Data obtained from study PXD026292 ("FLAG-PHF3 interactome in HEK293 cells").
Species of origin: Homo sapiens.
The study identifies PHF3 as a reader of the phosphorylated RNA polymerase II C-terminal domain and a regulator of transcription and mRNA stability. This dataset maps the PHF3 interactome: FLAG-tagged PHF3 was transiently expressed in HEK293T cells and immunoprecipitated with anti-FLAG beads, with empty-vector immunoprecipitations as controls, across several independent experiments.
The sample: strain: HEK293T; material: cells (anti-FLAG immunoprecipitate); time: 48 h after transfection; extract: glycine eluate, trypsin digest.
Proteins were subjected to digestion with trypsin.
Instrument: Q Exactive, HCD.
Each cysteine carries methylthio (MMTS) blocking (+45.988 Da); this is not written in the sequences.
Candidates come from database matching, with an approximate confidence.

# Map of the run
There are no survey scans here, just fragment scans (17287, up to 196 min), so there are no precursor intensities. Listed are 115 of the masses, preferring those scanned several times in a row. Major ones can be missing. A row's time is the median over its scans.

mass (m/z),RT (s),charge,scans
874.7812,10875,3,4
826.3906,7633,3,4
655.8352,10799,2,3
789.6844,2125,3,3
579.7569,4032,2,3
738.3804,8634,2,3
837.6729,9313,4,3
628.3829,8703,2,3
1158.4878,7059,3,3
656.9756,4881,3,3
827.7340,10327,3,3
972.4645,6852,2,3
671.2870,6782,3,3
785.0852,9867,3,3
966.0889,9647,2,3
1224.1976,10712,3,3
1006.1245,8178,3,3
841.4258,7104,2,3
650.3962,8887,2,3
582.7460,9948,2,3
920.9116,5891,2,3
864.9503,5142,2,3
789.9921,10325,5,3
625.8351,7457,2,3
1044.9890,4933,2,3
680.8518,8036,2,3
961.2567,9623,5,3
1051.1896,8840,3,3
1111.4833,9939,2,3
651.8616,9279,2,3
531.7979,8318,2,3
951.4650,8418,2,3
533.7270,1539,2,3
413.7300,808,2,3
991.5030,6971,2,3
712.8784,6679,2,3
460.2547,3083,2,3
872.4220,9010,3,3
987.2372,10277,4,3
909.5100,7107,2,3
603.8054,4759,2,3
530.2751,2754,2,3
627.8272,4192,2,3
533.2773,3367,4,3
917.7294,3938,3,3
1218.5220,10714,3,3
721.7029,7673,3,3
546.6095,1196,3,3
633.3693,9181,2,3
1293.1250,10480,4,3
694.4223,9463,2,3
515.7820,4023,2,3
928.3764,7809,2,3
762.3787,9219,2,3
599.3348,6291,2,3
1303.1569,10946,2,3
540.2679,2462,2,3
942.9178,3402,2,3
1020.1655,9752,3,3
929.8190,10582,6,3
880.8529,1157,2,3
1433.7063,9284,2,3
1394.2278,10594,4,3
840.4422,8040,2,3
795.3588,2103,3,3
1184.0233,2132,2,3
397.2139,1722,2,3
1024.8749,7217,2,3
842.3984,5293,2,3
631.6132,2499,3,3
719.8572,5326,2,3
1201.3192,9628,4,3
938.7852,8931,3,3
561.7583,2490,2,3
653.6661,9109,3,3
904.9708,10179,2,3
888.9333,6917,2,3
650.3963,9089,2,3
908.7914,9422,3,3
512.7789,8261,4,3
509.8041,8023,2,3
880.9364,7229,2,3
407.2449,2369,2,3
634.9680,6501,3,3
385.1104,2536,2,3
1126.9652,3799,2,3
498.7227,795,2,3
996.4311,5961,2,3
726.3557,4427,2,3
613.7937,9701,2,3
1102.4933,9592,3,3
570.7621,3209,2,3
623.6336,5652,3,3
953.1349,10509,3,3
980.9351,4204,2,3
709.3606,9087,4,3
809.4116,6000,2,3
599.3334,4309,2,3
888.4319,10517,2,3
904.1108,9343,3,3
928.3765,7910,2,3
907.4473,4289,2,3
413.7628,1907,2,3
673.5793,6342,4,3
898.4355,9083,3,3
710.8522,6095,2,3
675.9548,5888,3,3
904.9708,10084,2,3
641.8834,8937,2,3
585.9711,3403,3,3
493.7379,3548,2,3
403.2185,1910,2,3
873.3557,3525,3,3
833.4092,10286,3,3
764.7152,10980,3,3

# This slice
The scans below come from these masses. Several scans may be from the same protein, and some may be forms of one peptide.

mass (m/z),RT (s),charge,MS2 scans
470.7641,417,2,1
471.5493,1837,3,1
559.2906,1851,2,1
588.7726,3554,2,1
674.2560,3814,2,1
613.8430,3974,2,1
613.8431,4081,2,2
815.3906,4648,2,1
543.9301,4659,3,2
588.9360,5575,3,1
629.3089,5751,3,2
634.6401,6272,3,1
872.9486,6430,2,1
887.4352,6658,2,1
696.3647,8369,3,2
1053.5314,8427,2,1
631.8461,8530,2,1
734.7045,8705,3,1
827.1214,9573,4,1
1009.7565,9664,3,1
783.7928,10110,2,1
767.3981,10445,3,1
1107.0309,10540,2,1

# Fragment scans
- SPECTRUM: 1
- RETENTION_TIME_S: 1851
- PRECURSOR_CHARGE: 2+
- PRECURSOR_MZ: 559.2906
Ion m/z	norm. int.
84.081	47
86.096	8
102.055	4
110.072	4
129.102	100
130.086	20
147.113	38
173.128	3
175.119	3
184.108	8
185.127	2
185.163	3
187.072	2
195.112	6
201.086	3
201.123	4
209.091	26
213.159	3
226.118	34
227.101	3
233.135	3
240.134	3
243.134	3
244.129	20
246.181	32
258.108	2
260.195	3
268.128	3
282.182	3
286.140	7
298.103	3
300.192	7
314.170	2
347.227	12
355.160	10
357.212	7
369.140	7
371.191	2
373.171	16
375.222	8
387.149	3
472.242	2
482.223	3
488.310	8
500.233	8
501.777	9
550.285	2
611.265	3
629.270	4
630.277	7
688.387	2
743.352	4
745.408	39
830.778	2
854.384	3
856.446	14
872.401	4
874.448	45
Marked peaks: y1 +K (147.113), y2 +V (246.181), y3 +E (375.222), y4 +L (488.310), y6 +EA (688.387), y7 +G (745.408), y8 +E (874.448), y9 2+ +K (501.777), b2 +DK (244.129), b3 +E (373.171), b6 +GEA (630.277), b7 +L (743.352), b8 +E (872.401), y1-H2O (129.102), y1-NH3 (130.086), y3-H2O (357.212), y8-H2O (856.446), b2-H2O (226.118), b2-NH3 (227.101), b3-H2O (355.160), b8-H2O (854.384), p-H2O 2+ (550.285), int. AL (185.127), int. EG (187.072), int. EA (201.086), int. LE (243.134), int. GEA (258.108), int. EAL (314.170), int. GEAL (371.191), int. EGEA (387.149), imm(K-NH3) (84.081), imm(L/I) (86.096), imm(E) (102.055)
Leading candidate: DKEGEALEVK (99%)
Source protein: Mitochondrial import receptor subunit TOM70 (TOMM70, O94826)

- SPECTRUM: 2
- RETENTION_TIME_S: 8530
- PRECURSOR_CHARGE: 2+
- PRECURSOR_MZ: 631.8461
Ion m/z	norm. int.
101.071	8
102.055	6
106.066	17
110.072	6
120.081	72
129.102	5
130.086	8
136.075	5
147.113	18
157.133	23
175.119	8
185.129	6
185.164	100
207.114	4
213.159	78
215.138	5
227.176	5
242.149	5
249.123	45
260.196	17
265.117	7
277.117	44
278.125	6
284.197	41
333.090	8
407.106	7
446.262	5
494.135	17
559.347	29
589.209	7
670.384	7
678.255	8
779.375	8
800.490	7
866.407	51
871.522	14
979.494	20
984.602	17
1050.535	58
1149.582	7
Marked peaks: y1 +K (147.113), y2 +L (260.196), y5 +ADI (559.347), y7 +CA (779.375), y8 +S (866.407), y9 +I (979.494), y10 +A (1050.535), y11 +V (1149.582), b2 +IV (213.159), b3 +A (284.197), y1-H2O (129.102), y1-NH3 (130.086), a2 (185.164), int. AI-CO (157.133), int. AI (185.129), int. IL (227.176), int. CAAD (407.106)
Leading candidate: IVAISCAADILK (99%)
Source protein: Proteasome adapter and scaffold protein ECM29 (ECPAS, Q5VYK3)
Apparently also in the isolation window: FELALQLGELK (2+), giving b2 (277.117), y4 (446.262), y7 (800.490), y8 (871.522), y9 (984.602)

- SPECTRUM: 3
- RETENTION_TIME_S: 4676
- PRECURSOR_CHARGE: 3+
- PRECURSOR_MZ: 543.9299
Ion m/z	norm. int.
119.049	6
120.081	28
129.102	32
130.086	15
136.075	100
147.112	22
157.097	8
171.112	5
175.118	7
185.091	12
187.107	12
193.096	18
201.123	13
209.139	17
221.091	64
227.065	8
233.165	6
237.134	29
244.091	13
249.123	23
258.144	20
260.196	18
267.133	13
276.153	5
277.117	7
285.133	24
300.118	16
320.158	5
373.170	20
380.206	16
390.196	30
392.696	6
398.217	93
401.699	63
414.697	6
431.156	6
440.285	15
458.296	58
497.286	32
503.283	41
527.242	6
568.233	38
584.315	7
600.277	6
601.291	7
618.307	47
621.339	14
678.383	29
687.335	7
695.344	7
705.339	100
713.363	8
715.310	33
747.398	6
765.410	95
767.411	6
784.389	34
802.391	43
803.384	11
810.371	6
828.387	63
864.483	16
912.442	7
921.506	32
Marked peaks: y1 +K (147.112), y2 +E (276.153), y3 +N (390.196), y4 +L (503.283), y5 +D (618.307), y6 +S (705.339), y7 +P (802.391), y7 2+ (401.699), b3 +LFH (398.217), b4 +V (497.286), b5 +S (584.315), b6 +E (713.363), b7 +D (828.387), b7 2+ (414.697), y1-H2O (129.102), y1-NH3 (130.086), y2-H2O (258.144), y3-NH3 (373.170), y6-H2O (687.335), y7-H2O 2+ (392.696), b3-H2O (380.206), b6-H2O (695.344), b7-H2O (810.371), a2 (233.165), int. PS-CO (157.097), int. PS (185.091), int. VS (187.107), int. HV-CO (209.139), int. HV (237.134), int. NE (244.091), int. FH (285.133), int. DPS (300.118), int. PSDLN (527.242), imm(F) (120.081)
Leading candidate: LFHVSEDPSDLNEK (99%)
Source protein: Glycogen debranching enzyme (AGL, P35573)

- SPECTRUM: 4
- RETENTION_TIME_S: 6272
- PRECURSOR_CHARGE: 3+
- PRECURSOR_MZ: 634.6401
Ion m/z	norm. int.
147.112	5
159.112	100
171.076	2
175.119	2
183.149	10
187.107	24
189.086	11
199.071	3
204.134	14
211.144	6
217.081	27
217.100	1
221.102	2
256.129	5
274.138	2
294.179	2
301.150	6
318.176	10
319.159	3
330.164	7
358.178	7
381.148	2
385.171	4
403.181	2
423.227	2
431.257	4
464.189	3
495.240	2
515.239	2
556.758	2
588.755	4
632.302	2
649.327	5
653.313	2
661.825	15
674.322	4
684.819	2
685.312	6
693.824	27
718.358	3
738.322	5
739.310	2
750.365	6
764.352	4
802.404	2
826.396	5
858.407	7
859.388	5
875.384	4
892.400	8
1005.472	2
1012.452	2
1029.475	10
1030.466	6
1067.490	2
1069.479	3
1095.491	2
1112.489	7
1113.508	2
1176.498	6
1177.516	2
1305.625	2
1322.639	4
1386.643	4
Marked peaks: y1 +K (147.112), y2 +G (204.134), y3 +N (318.176), y4 +L (431.257), y5 +W[+31.9898] (649.327), y6 +D (764.352), y8 +HQ (1029.475), y8 2+ (515.239), y9 +M[+15.9949] (1176.498), y9 2+ (588.755), y11 +PI (1386.643), y11 2+ (693.824), y12 2+ +L (750.365), y14 2+ +SE (858.407), b2 +SV (187.107), b3 +S (274.138), b4 +E (403.181), y3-NH3 (301.150), y5-NH3 (632.302), y7-NH3 (875.384), y8-NH3 (1012.452), y9-CH4SO 2+ (556.758), y11-CH4SO (1322.639), y11-CH4SO 2+ (661.825), y11-H2O 2+ (684.819), y11-NH3 2+ (685.312), b3-H2O (256.129), b4-H2O (385.171), a2 (159.112), int. LP-CO (183.149), int. SE-CO (189.086), int. SE-H2O (199.071), int. LP (211.144), int. SE (217.081), int. SEL (330.164), int. PIM[+15.9949] (358.178), int. HQD (381.148), int. PIM[+15.9949]H (495.240), int. PIM[+15.9949]HQD (738.322)
Leading candidate: SVSELPIM[+15.9949]HQDW[+31.9898]LNGK (90%)

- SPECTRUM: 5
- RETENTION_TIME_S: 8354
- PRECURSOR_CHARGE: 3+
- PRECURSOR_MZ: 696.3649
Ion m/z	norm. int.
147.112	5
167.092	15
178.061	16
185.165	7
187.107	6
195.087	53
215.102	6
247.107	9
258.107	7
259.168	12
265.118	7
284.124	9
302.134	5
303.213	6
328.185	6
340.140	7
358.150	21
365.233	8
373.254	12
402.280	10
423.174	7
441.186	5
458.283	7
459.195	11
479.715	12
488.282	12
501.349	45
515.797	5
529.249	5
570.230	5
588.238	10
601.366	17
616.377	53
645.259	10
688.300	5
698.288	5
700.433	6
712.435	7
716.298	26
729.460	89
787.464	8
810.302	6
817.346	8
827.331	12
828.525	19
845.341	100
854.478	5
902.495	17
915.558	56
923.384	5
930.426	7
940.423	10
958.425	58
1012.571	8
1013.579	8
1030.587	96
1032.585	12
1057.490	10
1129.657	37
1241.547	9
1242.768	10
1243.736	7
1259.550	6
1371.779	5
Marked peaks: y1 +K (147.112), y2 +R (303.213), y3 +V (402.280), y4 +V (501.349), y5 +D (616.377), y6 +L (729.460), y6 2+ (365.233), y7 +V (828.525), y8 +S (915.558), y8 2+ (458.283), y9 +D (1030.587), y9 2+ (515.797), y10 +V (1129.657), y12 +EL (1371.779), b2 +GH (195.087), b3 +Y (358.150), b4 +T (459.195), b5 +E (588.238), b6 +G (645.259), b7 +A (716.298), b8 +E (845.341), b8 2+ (423.174), b9 +L (958.425), b9 2+ (479.715), b10 +V (1057.490), b10 2+ (529.249), b12 +DS (1259.550), y6-NH3 (712.435), y9-H2O (1012.571), b3-H2O (340.140), b4-H2O (441.186), b5-H2O (570.230), b7-H2O (698.288), b8-H2O (827.331), b12-H2O (1241.547), a2 (167.092), a7 (688.300), a8 (817.346), a9 (930.426), int. SV (187.107), int. VD (215.102), int. YT-H2O (247.107), int. EGA (258.107), int. YT (265.118), int. VDS-H2O (284.124), int. VDS (302.134), int. LVD (328.185), y9-H2O isotope (1013.579)
Leading candidate: GHYTEGAELVDSVLDVVRK (99%)
Source protein: Tubulin beta chain (TUBB, P07437) (or a close relative)

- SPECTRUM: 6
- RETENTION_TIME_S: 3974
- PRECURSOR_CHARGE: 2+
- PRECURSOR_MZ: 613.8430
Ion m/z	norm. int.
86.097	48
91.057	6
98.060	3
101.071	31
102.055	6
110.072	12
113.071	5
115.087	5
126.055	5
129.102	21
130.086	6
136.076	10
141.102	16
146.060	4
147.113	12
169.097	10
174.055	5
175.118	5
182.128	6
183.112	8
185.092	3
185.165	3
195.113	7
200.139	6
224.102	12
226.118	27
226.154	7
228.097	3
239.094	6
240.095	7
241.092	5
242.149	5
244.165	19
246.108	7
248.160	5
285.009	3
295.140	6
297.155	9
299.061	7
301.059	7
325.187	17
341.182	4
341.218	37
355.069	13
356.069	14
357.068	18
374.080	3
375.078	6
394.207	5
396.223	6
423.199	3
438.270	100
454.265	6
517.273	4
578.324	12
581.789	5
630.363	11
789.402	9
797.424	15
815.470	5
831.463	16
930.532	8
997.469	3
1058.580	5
Marked peaks: none
Leading candidate: no reliable match

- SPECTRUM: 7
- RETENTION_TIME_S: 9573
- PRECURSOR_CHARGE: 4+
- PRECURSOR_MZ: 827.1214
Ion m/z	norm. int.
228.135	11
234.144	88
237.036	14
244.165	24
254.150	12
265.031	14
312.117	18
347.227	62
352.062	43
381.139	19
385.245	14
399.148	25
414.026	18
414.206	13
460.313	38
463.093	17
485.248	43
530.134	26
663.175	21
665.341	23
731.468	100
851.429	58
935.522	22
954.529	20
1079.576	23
Marked peaks: y2 +SK (234.144), y3 +I (347.227), y4 +L (460.313), y7 +GTL (731.468), y9 +GM[+15.9949] (935.522), y11 +GS (1079.576), b3-H2O (312.117), b4-H2O (399.148), b6-H2O (663.175), int. LGG (228.135), int. SC (237.036), int. CD (265.031), int. SCD (352.062), int. GTLL (385.245), int. CDC (414.026)
Leading candidate: EAESCDCLQGFQLTHSLGGGTGSGM[+15.9949]GTLLISK (40%); else EAESCDCLQGFQLTHSLGGGTGSGM[+15.9949]GTLLLSK (20%)
Source protein: Tubulin beta chain (TUBB, P07437) (or a close relative), if the peptide is right

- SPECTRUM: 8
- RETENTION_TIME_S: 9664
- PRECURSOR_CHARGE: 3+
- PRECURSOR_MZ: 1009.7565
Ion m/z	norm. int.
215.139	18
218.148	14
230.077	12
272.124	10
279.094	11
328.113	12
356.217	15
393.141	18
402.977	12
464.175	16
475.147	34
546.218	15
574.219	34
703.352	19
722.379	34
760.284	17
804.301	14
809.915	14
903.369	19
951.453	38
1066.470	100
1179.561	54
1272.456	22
Marked peaks: y2 +AK (218.148), y6 (722.379), y8 +ND (951.453), y9 +D (1066.470), y10 +L (1179.561), b2 +TL (215.139), b7 (804.301), b8 +V (903.369), b11 +YCG (1272.456), int. DN (230.077), int. YD (279.094), int. DPD (328.113), int. YDN (393.141), int. YDNA (464.175), int. PDDM[+15.9949] (475.147), int. PDDM[+15.9949]V (574.219)
Leading candidate: TLDPDDM[+15.9949]VYCGIYDNALDNDNYNLAK (90%)
Source protein: Glycogen debranching enzyme (AGL, P35573)

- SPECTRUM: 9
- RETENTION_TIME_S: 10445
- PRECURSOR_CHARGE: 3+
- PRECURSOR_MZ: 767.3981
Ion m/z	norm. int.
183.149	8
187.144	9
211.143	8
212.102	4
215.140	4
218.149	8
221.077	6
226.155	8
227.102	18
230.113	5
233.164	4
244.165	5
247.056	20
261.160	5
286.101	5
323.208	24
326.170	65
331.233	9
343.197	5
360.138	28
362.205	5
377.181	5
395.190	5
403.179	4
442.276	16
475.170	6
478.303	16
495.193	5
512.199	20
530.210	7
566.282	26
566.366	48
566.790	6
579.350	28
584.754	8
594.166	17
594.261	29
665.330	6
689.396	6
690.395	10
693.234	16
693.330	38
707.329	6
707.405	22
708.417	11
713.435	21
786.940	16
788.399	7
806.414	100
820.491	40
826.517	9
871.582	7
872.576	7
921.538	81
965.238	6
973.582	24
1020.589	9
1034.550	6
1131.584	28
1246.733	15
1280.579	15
Marked peaks: y2 +AK (218.149), y3 +L (331.233), y4 +F (478.303), y5 +T (579.350), y6 +Q (707.405), y7 +L (820.491), y8 +T (921.538), b6 (594.261), b7 +V (693.330), b8 +L (806.414), b11 +PLD (1131.584), b12 +C (1280.579), y6-H2O (689.396), b8-H2O (788.399), a7 (665.330), int. LP-CO (183.149), int. TL-CO (187.144), int. LP (211.143), int. QT-H2O (212.102), int. TL (215.140), int. QT (230.113), int. FL-CO (233.164), int. FL (261.160), int. PLD (326.170), int. TLQ (343.197), int. TFL (362.205), int. QTF (377.181), int. PLDC (475.170)
Leading candidate: VGADNHVLPLDCVTLQTFLAK (99%)
Source protein: Glycogen debranching enzyme (AGL, P35573)

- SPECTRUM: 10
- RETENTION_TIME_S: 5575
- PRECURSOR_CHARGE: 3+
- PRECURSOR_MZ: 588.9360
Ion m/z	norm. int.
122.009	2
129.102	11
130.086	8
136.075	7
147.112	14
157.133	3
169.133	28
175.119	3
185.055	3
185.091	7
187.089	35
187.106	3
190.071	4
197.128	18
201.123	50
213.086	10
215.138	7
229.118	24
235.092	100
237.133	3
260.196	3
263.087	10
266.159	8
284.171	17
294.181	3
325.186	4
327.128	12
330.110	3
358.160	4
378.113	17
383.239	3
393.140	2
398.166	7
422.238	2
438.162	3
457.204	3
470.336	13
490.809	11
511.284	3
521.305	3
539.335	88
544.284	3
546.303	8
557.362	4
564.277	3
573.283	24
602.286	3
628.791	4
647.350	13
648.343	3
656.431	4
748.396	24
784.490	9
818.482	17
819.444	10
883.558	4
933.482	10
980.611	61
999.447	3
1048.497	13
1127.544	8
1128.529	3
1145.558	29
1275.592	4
Marked peaks: y1 +K (147.112), y2 +H (284.171), y3 +V (383.239), y4 +Y (546.303), y5 +T (647.350), y6 +T (748.396), y7 +A (819.444), y8 +N (933.482), y9 +D (1048.497), y10 +P (1145.558), y10 2+ (573.283), b2 +CI (263.087), b3 +D (378.113), y1-H2O (129.102), y1-NH3 (130.086), y2-H2O (266.159), y10-H2O (1127.544), y10-NH3 (1128.529), y10-H2O 2+ (564.277), y11-H2O 2+ (628.791), a1 (122.009), a2 (235.092), int. PDN (327.128), int. DLE (358.160), int. PDNA (398.166), imm(Y) (136.075)
Leading candidate: CIDLEPDNATTYVHK (99%)
Source protein: Mitochondrial import receptor subunit TOM70 (TOMM70, O94826)

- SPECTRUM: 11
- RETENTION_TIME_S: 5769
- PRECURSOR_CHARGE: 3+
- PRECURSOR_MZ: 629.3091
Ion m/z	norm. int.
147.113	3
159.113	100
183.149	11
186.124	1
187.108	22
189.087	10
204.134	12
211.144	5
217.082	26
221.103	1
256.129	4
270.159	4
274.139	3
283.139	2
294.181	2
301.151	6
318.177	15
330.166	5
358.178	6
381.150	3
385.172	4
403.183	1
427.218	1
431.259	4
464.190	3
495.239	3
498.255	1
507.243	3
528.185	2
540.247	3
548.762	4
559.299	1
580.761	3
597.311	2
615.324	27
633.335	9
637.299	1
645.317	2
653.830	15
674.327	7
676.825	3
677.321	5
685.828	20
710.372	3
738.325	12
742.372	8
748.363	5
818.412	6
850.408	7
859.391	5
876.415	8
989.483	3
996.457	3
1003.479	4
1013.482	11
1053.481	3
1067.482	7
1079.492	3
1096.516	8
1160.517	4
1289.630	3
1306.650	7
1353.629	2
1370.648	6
Relative to scan 4, the neutral mass is about 15.99 Da lighter. Shared peaks include that scan's b2, b3, b4, y1, y2, y3 and y4. Shifted by that mass, divided by the ion's charge: scan 4's y5 to 633.335, y6 to 748.363, y8 to 1013.482, y8 2+ to 507.243, y9 to 1160.517.
Marked peaks: y1 +K (147.113), y2 +G (204.134), y3 +N (318.177), y4 +L (431.259), y5 +W[+15.9949] (633.335), y6 +D (748.363), y7 +Q (876.415), y8 +H (1013.482), y8 2+ (507.243), y9 +M[+15.9949] (1160.517), y9 2+ (580.761), y10 2+ +I (637.299), y11 +P (1370.648), y11 2+ (685.828), y12 2+ +L (742.372), y14 2+ +SE (850.408), b2 +SV (187.108), b3 +S (274.139), b4 +E (403.183), y2-H2O (186.124), y3-NH3 (301.151), y7-NH3 (859.391), y8-NH3 (996.457), y9-CH4SO (1096.516), y9-CH4SO 2+ (548.762), y11-CH4SO (1306.650), y11-NH3 (1353.629), y11-CH4SO 2+ (653.830), y11-H2O 2+ (676.825), y11-NH3 2+ (677.321), y12-CH4SO 2+ (710.372), y14-CH4SO 2+ (818.412), b3-H2O (256.129), b4-H2O (385.172), b5-H2O (498.255), a2 (159.113), int. LP-CO (183.149), int. SE-CO (189.087), int. LP (211.144), int. SE (217.082), int. SEL (330.166), int. PIM[+15.9949] (358.178), int. HQD (381.150), int. SELP (427.218), int. PIM[+15.9949]H (495.239), int. M[+15.9949]HQD (528.185), int. PIM[+15.9949]HQD (738.325)
Leading candidate: SVSELPIM[+15.9949]HQDW[+15.9949]LNGK (90%)

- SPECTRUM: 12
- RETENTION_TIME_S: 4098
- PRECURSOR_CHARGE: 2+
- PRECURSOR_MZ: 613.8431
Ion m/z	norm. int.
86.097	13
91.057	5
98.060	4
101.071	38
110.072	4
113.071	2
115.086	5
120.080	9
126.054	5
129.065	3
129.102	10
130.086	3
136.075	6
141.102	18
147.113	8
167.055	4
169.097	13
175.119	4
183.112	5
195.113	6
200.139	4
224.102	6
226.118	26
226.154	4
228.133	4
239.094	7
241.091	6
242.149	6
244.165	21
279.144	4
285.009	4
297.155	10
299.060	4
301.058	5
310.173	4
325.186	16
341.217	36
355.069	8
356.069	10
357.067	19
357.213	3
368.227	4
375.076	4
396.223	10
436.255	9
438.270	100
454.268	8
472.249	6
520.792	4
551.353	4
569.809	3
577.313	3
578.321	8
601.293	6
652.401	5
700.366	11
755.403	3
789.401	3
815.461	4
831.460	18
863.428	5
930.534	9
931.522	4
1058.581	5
Marked peaks: none
Leading candidate: unassigned

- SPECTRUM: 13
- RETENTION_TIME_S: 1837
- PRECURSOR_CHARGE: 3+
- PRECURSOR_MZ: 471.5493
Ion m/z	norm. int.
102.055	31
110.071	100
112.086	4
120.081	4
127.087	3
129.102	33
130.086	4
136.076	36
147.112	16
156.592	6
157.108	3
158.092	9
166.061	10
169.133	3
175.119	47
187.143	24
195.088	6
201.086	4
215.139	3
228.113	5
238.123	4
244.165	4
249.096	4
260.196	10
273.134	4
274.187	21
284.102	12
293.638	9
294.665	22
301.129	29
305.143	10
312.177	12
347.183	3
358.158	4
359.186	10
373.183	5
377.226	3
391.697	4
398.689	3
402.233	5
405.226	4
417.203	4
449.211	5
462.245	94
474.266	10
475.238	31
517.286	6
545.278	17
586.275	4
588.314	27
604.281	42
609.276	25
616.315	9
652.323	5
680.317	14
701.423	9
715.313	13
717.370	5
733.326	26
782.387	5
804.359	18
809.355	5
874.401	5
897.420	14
Marked peaks: y1 +R (175.119), y2 +H (312.177), y2 2+ (156.592), y3 +Y (475.238), y3 2+ (238.123), y4 +E (604.281), y5 +E (733.326), y6 +A (804.359), b3 +RTF (405.226), b4 +G (462.245), b5 +M[+15.9949] (609.276), b5 2+ (305.143), b6 +A (680.317), b7 +E (809.355), y1-H2O (157.108), y1-NH3 (158.092), y4-H2O (586.275), y4-H2O 2+ (293.638), y5-H2O (715.313), y5-H2O 2+ (358.158), b5-CH4SO (545.278), b6-CH4SO (616.315), b8-CH4SO (874.401), a3 (377.226), a6 (652.323), int. AE (201.086), int. YH-CO (273.134), int. YH (301.129), imm(E) (102.055), imm(H) (110.071), imm(R-NH3) (112.086), imm(F) (120.081), imm(Y) (136.076)
Leading candidate: RTFGM[+15.9949]AEEYHR (99%)
Source protein: Nuclear pore complex protein Nup93 (NUP93, Q8N1F7)

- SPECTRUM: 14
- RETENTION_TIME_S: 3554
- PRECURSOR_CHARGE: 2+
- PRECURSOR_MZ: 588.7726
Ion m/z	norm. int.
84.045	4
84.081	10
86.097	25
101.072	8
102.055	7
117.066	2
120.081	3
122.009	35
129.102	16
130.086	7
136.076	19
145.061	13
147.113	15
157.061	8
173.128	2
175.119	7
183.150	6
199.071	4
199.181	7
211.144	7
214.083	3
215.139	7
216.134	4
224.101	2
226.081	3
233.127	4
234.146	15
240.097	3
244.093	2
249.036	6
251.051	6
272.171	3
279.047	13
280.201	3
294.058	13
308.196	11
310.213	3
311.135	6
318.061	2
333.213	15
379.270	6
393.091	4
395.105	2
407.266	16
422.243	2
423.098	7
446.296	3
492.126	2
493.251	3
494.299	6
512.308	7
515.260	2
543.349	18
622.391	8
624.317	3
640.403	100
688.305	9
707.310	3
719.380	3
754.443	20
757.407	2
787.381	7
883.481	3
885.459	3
Marked peaks: y1 +K (147.113), y2 +S (234.146), y3 +V (333.213), y4 +I (446.296), y5 +P (543.349), y6 +P (640.403), y7 +N (754.443), y8 +E (883.481), b2 +SG (145.061), b3 +C (294.058), b4 +E (423.098), y1-H2O (129.102), y1-NH3 (130.086), y2-H2O (216.134), y6-H2O (622.391), a2 (117.066), a4 (395.105), int. PI-CO (183.150), int. PI (211.144), int. EN-H2O (226.081), int. EN (244.093), int. CE-CO (251.051), int. CE (279.047), int. PPI (308.196), int. PIV (310.213), int. CEN (393.091), int. PPIV (407.266), int. PPIVS (494.299), imm(E-H2O) (84.045), imm(K-NH3) (84.081), imm(L/I) (86.097), imm(E) (102.055)
Leading candidate: SGCENPPIVSK (99%)
Source protein: TOX high mobility group box family member 4 (TOX4, O94842)

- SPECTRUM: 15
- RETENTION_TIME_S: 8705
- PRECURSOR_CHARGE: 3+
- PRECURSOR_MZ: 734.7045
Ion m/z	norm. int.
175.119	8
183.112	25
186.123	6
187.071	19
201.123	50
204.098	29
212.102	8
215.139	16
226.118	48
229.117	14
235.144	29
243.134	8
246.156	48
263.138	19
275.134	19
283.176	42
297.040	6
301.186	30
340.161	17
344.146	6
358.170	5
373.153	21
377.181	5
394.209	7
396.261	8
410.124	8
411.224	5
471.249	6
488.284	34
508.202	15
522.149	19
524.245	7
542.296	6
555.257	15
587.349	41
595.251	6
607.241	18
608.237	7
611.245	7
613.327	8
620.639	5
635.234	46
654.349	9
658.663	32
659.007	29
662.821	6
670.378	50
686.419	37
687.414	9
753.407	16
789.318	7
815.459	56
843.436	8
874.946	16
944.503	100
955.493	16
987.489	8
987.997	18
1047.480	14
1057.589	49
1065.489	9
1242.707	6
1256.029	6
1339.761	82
Marked peaks: y1 +R (175.119), y2 +A (246.156), y4 +LE (488.284), y5 +V (587.349), y6 +V (686.419), y7 +E (815.459), y8 +E (944.503), y9 +I (1057.589), y11 +GK (1242.707), y12 +P (1339.761), y12 2+ (670.378), y15 2+ +M[+15.9949]CI (874.946), y17 2+ +PQ (987.489), y17 3+ (658.663), b2 +EV (229.117), y3-NH3 (358.170), y4-NH3 (471.249), y17-CH4SO 2+ (955.493), a2 (201.123), int. GK (186.123), int. IE-CO (215.139), int. PQ (226.118), int. IE (243.134), int. PGK (283.176), int. M[+15.9949]C (297.040), int. PQM[+15.9949] (373.153), int. IPGK (396.261), int. M[+15.9949]CI (410.124), int. PQM[+15.9949]C (522.149), int. PQM[+15.9949]CI (635.234), int. PGKIEE (654.349), y17 2+ isotope (987.997)
Leading candidate: EVPQM[+15.9949]CIPGKIEEVVLEAR (99%)
Source protein: Glycogen debranching enzyme (AGL, P35573)

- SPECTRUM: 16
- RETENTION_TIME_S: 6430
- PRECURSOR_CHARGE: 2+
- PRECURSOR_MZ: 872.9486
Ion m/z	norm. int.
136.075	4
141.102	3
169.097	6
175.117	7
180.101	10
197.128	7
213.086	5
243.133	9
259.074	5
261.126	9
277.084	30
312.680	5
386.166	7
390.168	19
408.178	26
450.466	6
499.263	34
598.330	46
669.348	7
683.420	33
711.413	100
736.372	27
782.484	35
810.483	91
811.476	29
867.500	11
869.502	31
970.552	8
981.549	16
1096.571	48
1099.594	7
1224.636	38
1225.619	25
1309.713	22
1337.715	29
Marked peaks: y3 +M[+15.9949]EI (408.178), b4 (499.263), b5 +V (598.330), b6 +I (711.413), b7 +V (810.483), b8 +G (867.500), b9 +N (981.549), b10 +D (1096.571), b11 +Q (1224.636), b12 +L (1337.715), y2-H2O (243.133), y3-H2O (390.168), a6 (683.420), a7 (782.484), a12 (1309.713), int. M[+15.9949]E-H2O (259.074), int. LM[+15.9949] (261.126), int. M[+15.9949]E (277.084), int. VGND (386.166)
Leading candidate: RVNEVIVGNDQLM[+15.9949]EI (99%)
Source protein: Translation initiation factor eIF2B subunit gamma (EIF2B3, Q9NR50)

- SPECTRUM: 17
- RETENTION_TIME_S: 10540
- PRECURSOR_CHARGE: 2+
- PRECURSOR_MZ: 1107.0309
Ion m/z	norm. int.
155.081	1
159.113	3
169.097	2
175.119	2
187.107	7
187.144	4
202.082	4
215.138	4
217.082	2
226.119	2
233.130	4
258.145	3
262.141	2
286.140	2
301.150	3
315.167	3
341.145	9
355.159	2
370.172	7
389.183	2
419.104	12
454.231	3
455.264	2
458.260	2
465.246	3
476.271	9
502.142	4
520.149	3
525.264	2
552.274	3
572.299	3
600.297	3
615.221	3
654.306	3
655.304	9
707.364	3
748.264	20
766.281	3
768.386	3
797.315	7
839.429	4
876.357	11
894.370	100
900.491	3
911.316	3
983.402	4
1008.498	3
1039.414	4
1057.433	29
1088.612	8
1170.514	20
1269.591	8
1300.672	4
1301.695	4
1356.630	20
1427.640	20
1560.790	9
Marked peaks: y2 +DK (262.141), y4 +TL (476.271), y7 +GCD (797.315), y8 +P (894.370), y9 +Y (1057.433), y10 +L (1170.514), y11 +V (1269.591), y13 +AS (1427.640), b2 +SV (187.107), b3 +N (301.150), y4-H2O (458.260), y8-H2O (876.357), y9-H2O (1039.414), b2-H2O (169.097), b4-H2O (370.172), b7-H2O (655.304), b8-H2O (768.386), b9-H2O (839.429), a2 (159.113), int. PG (155.081), int. TL-CO (187.144), int. NS (202.082), int. TL (215.138), int. DT (217.082), int. ASV (258.145), int. LDG (286.140), int. NSL (315.167), int. PGCD (419.104), int. PGCDT (520.149)
Leading candidate: SVNSLDGLASVLYPGCDTLDK (99%)
Source protein: Fatty acid CoA ligase Acsl3 (ACSL3, O95573)

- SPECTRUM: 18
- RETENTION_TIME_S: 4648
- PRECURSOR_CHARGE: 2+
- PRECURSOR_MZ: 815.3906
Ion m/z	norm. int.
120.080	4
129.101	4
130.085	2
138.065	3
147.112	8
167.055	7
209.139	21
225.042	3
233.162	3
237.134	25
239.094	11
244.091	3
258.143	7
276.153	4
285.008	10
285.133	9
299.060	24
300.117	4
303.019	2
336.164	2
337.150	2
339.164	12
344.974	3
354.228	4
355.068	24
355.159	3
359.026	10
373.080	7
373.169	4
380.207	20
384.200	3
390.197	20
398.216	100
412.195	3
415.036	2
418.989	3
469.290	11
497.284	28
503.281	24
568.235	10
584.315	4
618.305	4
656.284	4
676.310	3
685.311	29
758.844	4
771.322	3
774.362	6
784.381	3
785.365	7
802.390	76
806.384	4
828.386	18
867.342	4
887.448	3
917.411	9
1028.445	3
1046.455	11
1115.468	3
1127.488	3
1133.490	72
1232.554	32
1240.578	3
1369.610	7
Same neutral mass as scan 3, in a different charge state and at about the same time. The peaks in common include that scan's b5, b7, y1, y2, y3, y4, y5 and y7.
Marked peaks: y1 +K (147.112), y2 +E (276.153), y3 +N (390.197), y4 +L (503.281), y5 +D (618.305), y7 +PS (802.390), y8 +D (917.411), y9 +E (1046.455), y10 +S (1133.490), y11 +V (1232.554), y12 +H (1369.610), y12 2+ (685.311), y13 2+ +F (758.844), b3 +LFH (398.216), b4 +V (497.284), b5 +S (584.315), b7 +ED (828.386), b10 +PSD (1127.488), b11 +L (1240.578), y1-H2O (129.101), y1-NH3 (130.085), y2-H2O (258.143), y3-NH3 (373.169), y7-H2O (784.381), y7-NH3 (785.365), y9-H2O (1028.445), y10-H2O (1115.468), y12-H2O 2+ (676.310), b3-H2O (380.207), a2 (233.162), a4 (469.290), p-H2O 2+ (806.384), int. HV-CO (209.139), int. HV (237.134), int. NE (244.091), int. FH (285.133), int. DPS (300.117), int. FHV (384.200), int. PSDLNE (656.284), imm(F) (120.080)
Leading candidate: LFHVSEDPSDLNEK (99%)
Source protein: Glycogen debranching enzyme (AGL, P35573)

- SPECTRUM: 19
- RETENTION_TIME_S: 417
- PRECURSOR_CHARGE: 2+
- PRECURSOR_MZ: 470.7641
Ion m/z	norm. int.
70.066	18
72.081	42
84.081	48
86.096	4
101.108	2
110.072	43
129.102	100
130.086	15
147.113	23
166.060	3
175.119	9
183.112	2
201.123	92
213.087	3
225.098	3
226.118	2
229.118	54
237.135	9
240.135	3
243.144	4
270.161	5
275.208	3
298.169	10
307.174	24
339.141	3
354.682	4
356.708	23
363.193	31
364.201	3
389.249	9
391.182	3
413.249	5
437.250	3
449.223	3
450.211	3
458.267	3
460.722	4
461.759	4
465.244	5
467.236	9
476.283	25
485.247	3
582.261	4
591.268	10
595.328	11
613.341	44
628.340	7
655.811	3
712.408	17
Marked peaks: y1 +K (147.113), y2 +K (275.208), y3 +N (389.249), y4 +S (476.283), y5 +H (613.341), y5 2+ (307.174), y6 +V (712.408), y6 2+ (356.708), y7 2+ +L (413.249), b2 +DL (229.118), b4 +VH (465.244), y1-H2O (129.102), y1-NH3 (130.086), y4-H2O (458.267), y5-H2O (595.328), y5-H2O 2+ (298.169), a2 (201.123), a4 (437.250), p-H2O 2+ (461.759), int. HS (225.098), int. VH (237.135), int. NK (243.144), int. HSN (339.141), int. HSNK (467.236), imm(V) (72.081), imm(K-NH3) (84.081), imm(L/I) (86.096), imm(K) (101.108), imm(H) (110.072)
Leading candidate: DLVHSNKK (99%)
Source protein: Thyroid hormone receptor-associated protein 3 (THRAP3, Q9Y2W1)

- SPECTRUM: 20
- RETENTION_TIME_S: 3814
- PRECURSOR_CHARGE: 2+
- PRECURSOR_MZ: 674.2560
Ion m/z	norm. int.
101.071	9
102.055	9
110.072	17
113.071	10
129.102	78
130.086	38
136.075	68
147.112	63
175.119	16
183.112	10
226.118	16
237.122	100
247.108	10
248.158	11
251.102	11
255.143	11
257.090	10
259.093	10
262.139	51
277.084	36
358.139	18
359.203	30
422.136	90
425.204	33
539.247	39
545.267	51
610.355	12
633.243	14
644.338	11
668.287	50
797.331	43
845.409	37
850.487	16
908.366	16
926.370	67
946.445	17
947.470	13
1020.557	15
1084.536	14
Marked peaks: y1 +K (147.112), y2 +D (262.139), y3 +Y (425.204), y4 +N (539.247), y5 +E (668.287), y6 +E (797.331), y7 +E (926.370), b3 +[-17.0265]-QYM[+15.9949] (422.136), y1-H2O (129.102), y1-NH3 (130.086), y7-H2O (908.366), b2-H2O (257.090), b3-CH4SO (358.139), a2 (247.108), int. EE (259.093), int. M[+15.9949]E (277.084), imm(Q) (101.071), imm(E) (102.055), imm(Y) (136.075)
Leading candidate: [-17.0265]-QYM[+15.9949]EEENYDK (99%)
Source protein: Mitochondrial import receptor subunit TOM70 (TOMM70, O94826)

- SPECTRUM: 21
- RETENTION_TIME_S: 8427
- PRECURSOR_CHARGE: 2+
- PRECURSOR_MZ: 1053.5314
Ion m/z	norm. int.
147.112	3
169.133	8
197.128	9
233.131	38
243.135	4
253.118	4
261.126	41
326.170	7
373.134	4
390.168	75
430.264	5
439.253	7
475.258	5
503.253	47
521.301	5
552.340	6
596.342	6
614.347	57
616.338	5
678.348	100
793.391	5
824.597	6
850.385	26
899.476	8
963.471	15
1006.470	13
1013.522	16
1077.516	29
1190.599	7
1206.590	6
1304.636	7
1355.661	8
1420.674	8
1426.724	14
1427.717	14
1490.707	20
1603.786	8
Marked peaks: y1 +K (147.112), y6 (678.348), y8 +GD (850.385), y9 +L (963.471), y10 +N (1077.516), y11 +I (1190.599), y12 +N (1304.636), y14 +AD (1490.707), y15 +L (1603.786), b2 +M[+15.9949]I (261.126), b3 +E (390.168), b4 +L (503.253), b5 +L (616.338), y4-CH4SO (430.264), y6-CH4SO (614.347), y9-CH4SO (899.476), y10-CH4SO (1013.522), b2-CH4SO (197.128), b3-CH4SO (326.170), b4-CH4SO (439.253), b5-CH4SO (552.340), a2 (233.131), a4 (475.258), int. IE (243.135)
Leading candidate: M[+15.9949]IELLADNINLGDPSSM[+15.9949]LK (99%)
Source protein: HEAT repeat-containing protein 1 (HEATR1, Q9H583)

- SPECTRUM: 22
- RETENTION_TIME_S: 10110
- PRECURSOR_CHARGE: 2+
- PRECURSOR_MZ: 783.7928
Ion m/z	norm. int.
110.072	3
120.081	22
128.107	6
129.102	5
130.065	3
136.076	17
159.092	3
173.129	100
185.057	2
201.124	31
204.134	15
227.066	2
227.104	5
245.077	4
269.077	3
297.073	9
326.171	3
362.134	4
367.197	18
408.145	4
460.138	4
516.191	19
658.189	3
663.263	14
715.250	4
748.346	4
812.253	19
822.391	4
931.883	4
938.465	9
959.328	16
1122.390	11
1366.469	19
Marked peaks: y2 +GK (204.134), y3 +Y (367.197), y4 +C (516.191), y5 +F (663.263), y6 +C (812.253), y7 +F (959.328), y8 +Y (1122.390), y10 +ED (1366.469), b2 +TV (201.124), y1-H2O (129.102), a2 (173.129), int. ED-H2O (227.066), int. ED (245.077), int. FC-CO (269.077), int. FC (297.073), int. YFC (460.138), imm(F) (120.081), imm(Y) (136.076)
Leading candidate: TVEDYFCFCYGK (99%)
Source protein: General transcription factor II-I (GTF2I, P78347)

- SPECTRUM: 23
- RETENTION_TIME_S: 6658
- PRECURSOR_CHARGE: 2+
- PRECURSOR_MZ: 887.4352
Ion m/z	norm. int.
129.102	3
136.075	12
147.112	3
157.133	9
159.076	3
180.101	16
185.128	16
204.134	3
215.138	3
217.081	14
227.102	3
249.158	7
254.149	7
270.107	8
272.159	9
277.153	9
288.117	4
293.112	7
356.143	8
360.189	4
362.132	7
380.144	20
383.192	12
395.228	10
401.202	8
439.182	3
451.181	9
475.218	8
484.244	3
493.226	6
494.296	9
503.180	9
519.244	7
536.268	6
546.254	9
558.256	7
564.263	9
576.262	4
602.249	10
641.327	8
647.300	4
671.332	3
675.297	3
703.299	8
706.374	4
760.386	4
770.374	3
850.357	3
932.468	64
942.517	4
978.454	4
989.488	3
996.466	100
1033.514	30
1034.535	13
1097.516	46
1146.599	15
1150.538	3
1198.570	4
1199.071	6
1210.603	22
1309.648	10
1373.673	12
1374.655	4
Marked peaks: y1 +K (147.112), y3 +TF (395.228), y4 +V (494.296), y5 +M[+15.9949] (641.327), y6 +E (770.374), y8 +PE (996.466), y9 +T (1097.516), y10 +L (1210.603), y11 +Y (1373.673), b2 +LA (185.128), b3 +S (272.159), b4 +E (401.202), b5 +Y (564.263), y1-H2O (129.102), y2-NH3 (277.153), y6-CH4SO (706.374), y8-CH4SO (932.468), y8-H2O (978.454), y9-CH4SO (1033.514), y10-CH4SO (1146.599), b3-H2O (254.149), b4-H2O (383.192), b5-H2O (546.254), b7-H2O (760.386), a2 (157.133), a5 (536.268), int. AS (159.076), int. LT (215.138), int. SE (217.081), int. PE (227.102), int. ASE-H2O (270.107), int. ASE (288.117), int. EY (293.112), int. PEE (356.143), int. SEY-H2O (362.132), int. SEY (380.144), int. ASEY (451.181), int. SEYL (493.226), int. PEEM[+15.9949] (503.180), int. PEEM[+15.9949]V (602.249), int. PEEM[+15.9949]VT (703.299), imm(Y) (136.075)
Leading candidate: LASEYLTPEEM[+15.9949]VTFK (99%)
Source protein: U4/U6.U5 tri-snRNP-associated protein 1 (SART1, O43290)

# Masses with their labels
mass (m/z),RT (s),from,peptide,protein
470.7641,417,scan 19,DLVHSNKK,THRAP3
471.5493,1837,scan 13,RTFGM[+15.9949]AEEYHR,NUP93
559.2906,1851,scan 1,DKEGEALEVK,TOMM70
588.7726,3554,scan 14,SGCENPPIVSK,TOX4
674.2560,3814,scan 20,[-17.0265]-QYM[+15.9949]EEENYDK,TOMM70
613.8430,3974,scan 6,unknown,-
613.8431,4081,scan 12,unknown,-
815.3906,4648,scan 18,LFHVSEDPSDLNEK,AGL
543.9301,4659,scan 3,LFHVSEDPSDLNEK,AGL
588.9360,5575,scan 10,CIDLEPDNATTYVHK,TOMM70
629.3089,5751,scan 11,SVSELPIM[+15.9949]HQDW[+15.9949]LNGK,-
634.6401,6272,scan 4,SVSELPIM[+15.9949]HQDW[+31.9898]LNGK,-
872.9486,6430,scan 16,RVNEVIVGNDQLM[+15.9949]EI,EIF2B3
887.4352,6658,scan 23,LASEYLTPEEM[+15.9949]VTFK,SART1
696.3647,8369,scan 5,GHYTEGAELVDSVLDVVRK,TUBB (or a close relative)
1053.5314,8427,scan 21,M[+15.9949]IELLADNINLGDPSSM[+15.9949]LK,HEATR1
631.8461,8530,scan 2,IVAISCAADILK,ECPAS
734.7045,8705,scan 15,EVPQM[+15.9949]CIPGKIEEVVLEAR,AGL
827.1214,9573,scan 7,EAESCDCLQGFQLTHSLGGGTGSGM[+15.9949]GTLLISK (only a guess),"TUBB (or a close relative), if the peptide is right"
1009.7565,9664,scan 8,TLDPDDM[+15.9949]VYCGIYDNALDNDNYNLAK,AGL
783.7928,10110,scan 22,TVEDYFCFCYGK,GTF2I
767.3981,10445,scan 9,VGADNHVLPLDCVTLQTFLAK,AGL
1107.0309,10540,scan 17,SVNSLDGLASVLYPGCDTLDK,ACSL3

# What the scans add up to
- Scans 1, 10 and 20: 3 peptides of Mitochondrial import receptor subunit TOM70 (TOMM70, O94826). These scans cover residues 284-293, 303-312 and 502-516 of its 608 residues.
- Scans 3, 8, 9, 15 and 18: 4 peptides of Glycogen debranching enzyme (AGL, P35573). These scans cover residues 115-135, 762-780, 1338-1351 and 1416-1441 of its 1532 residues.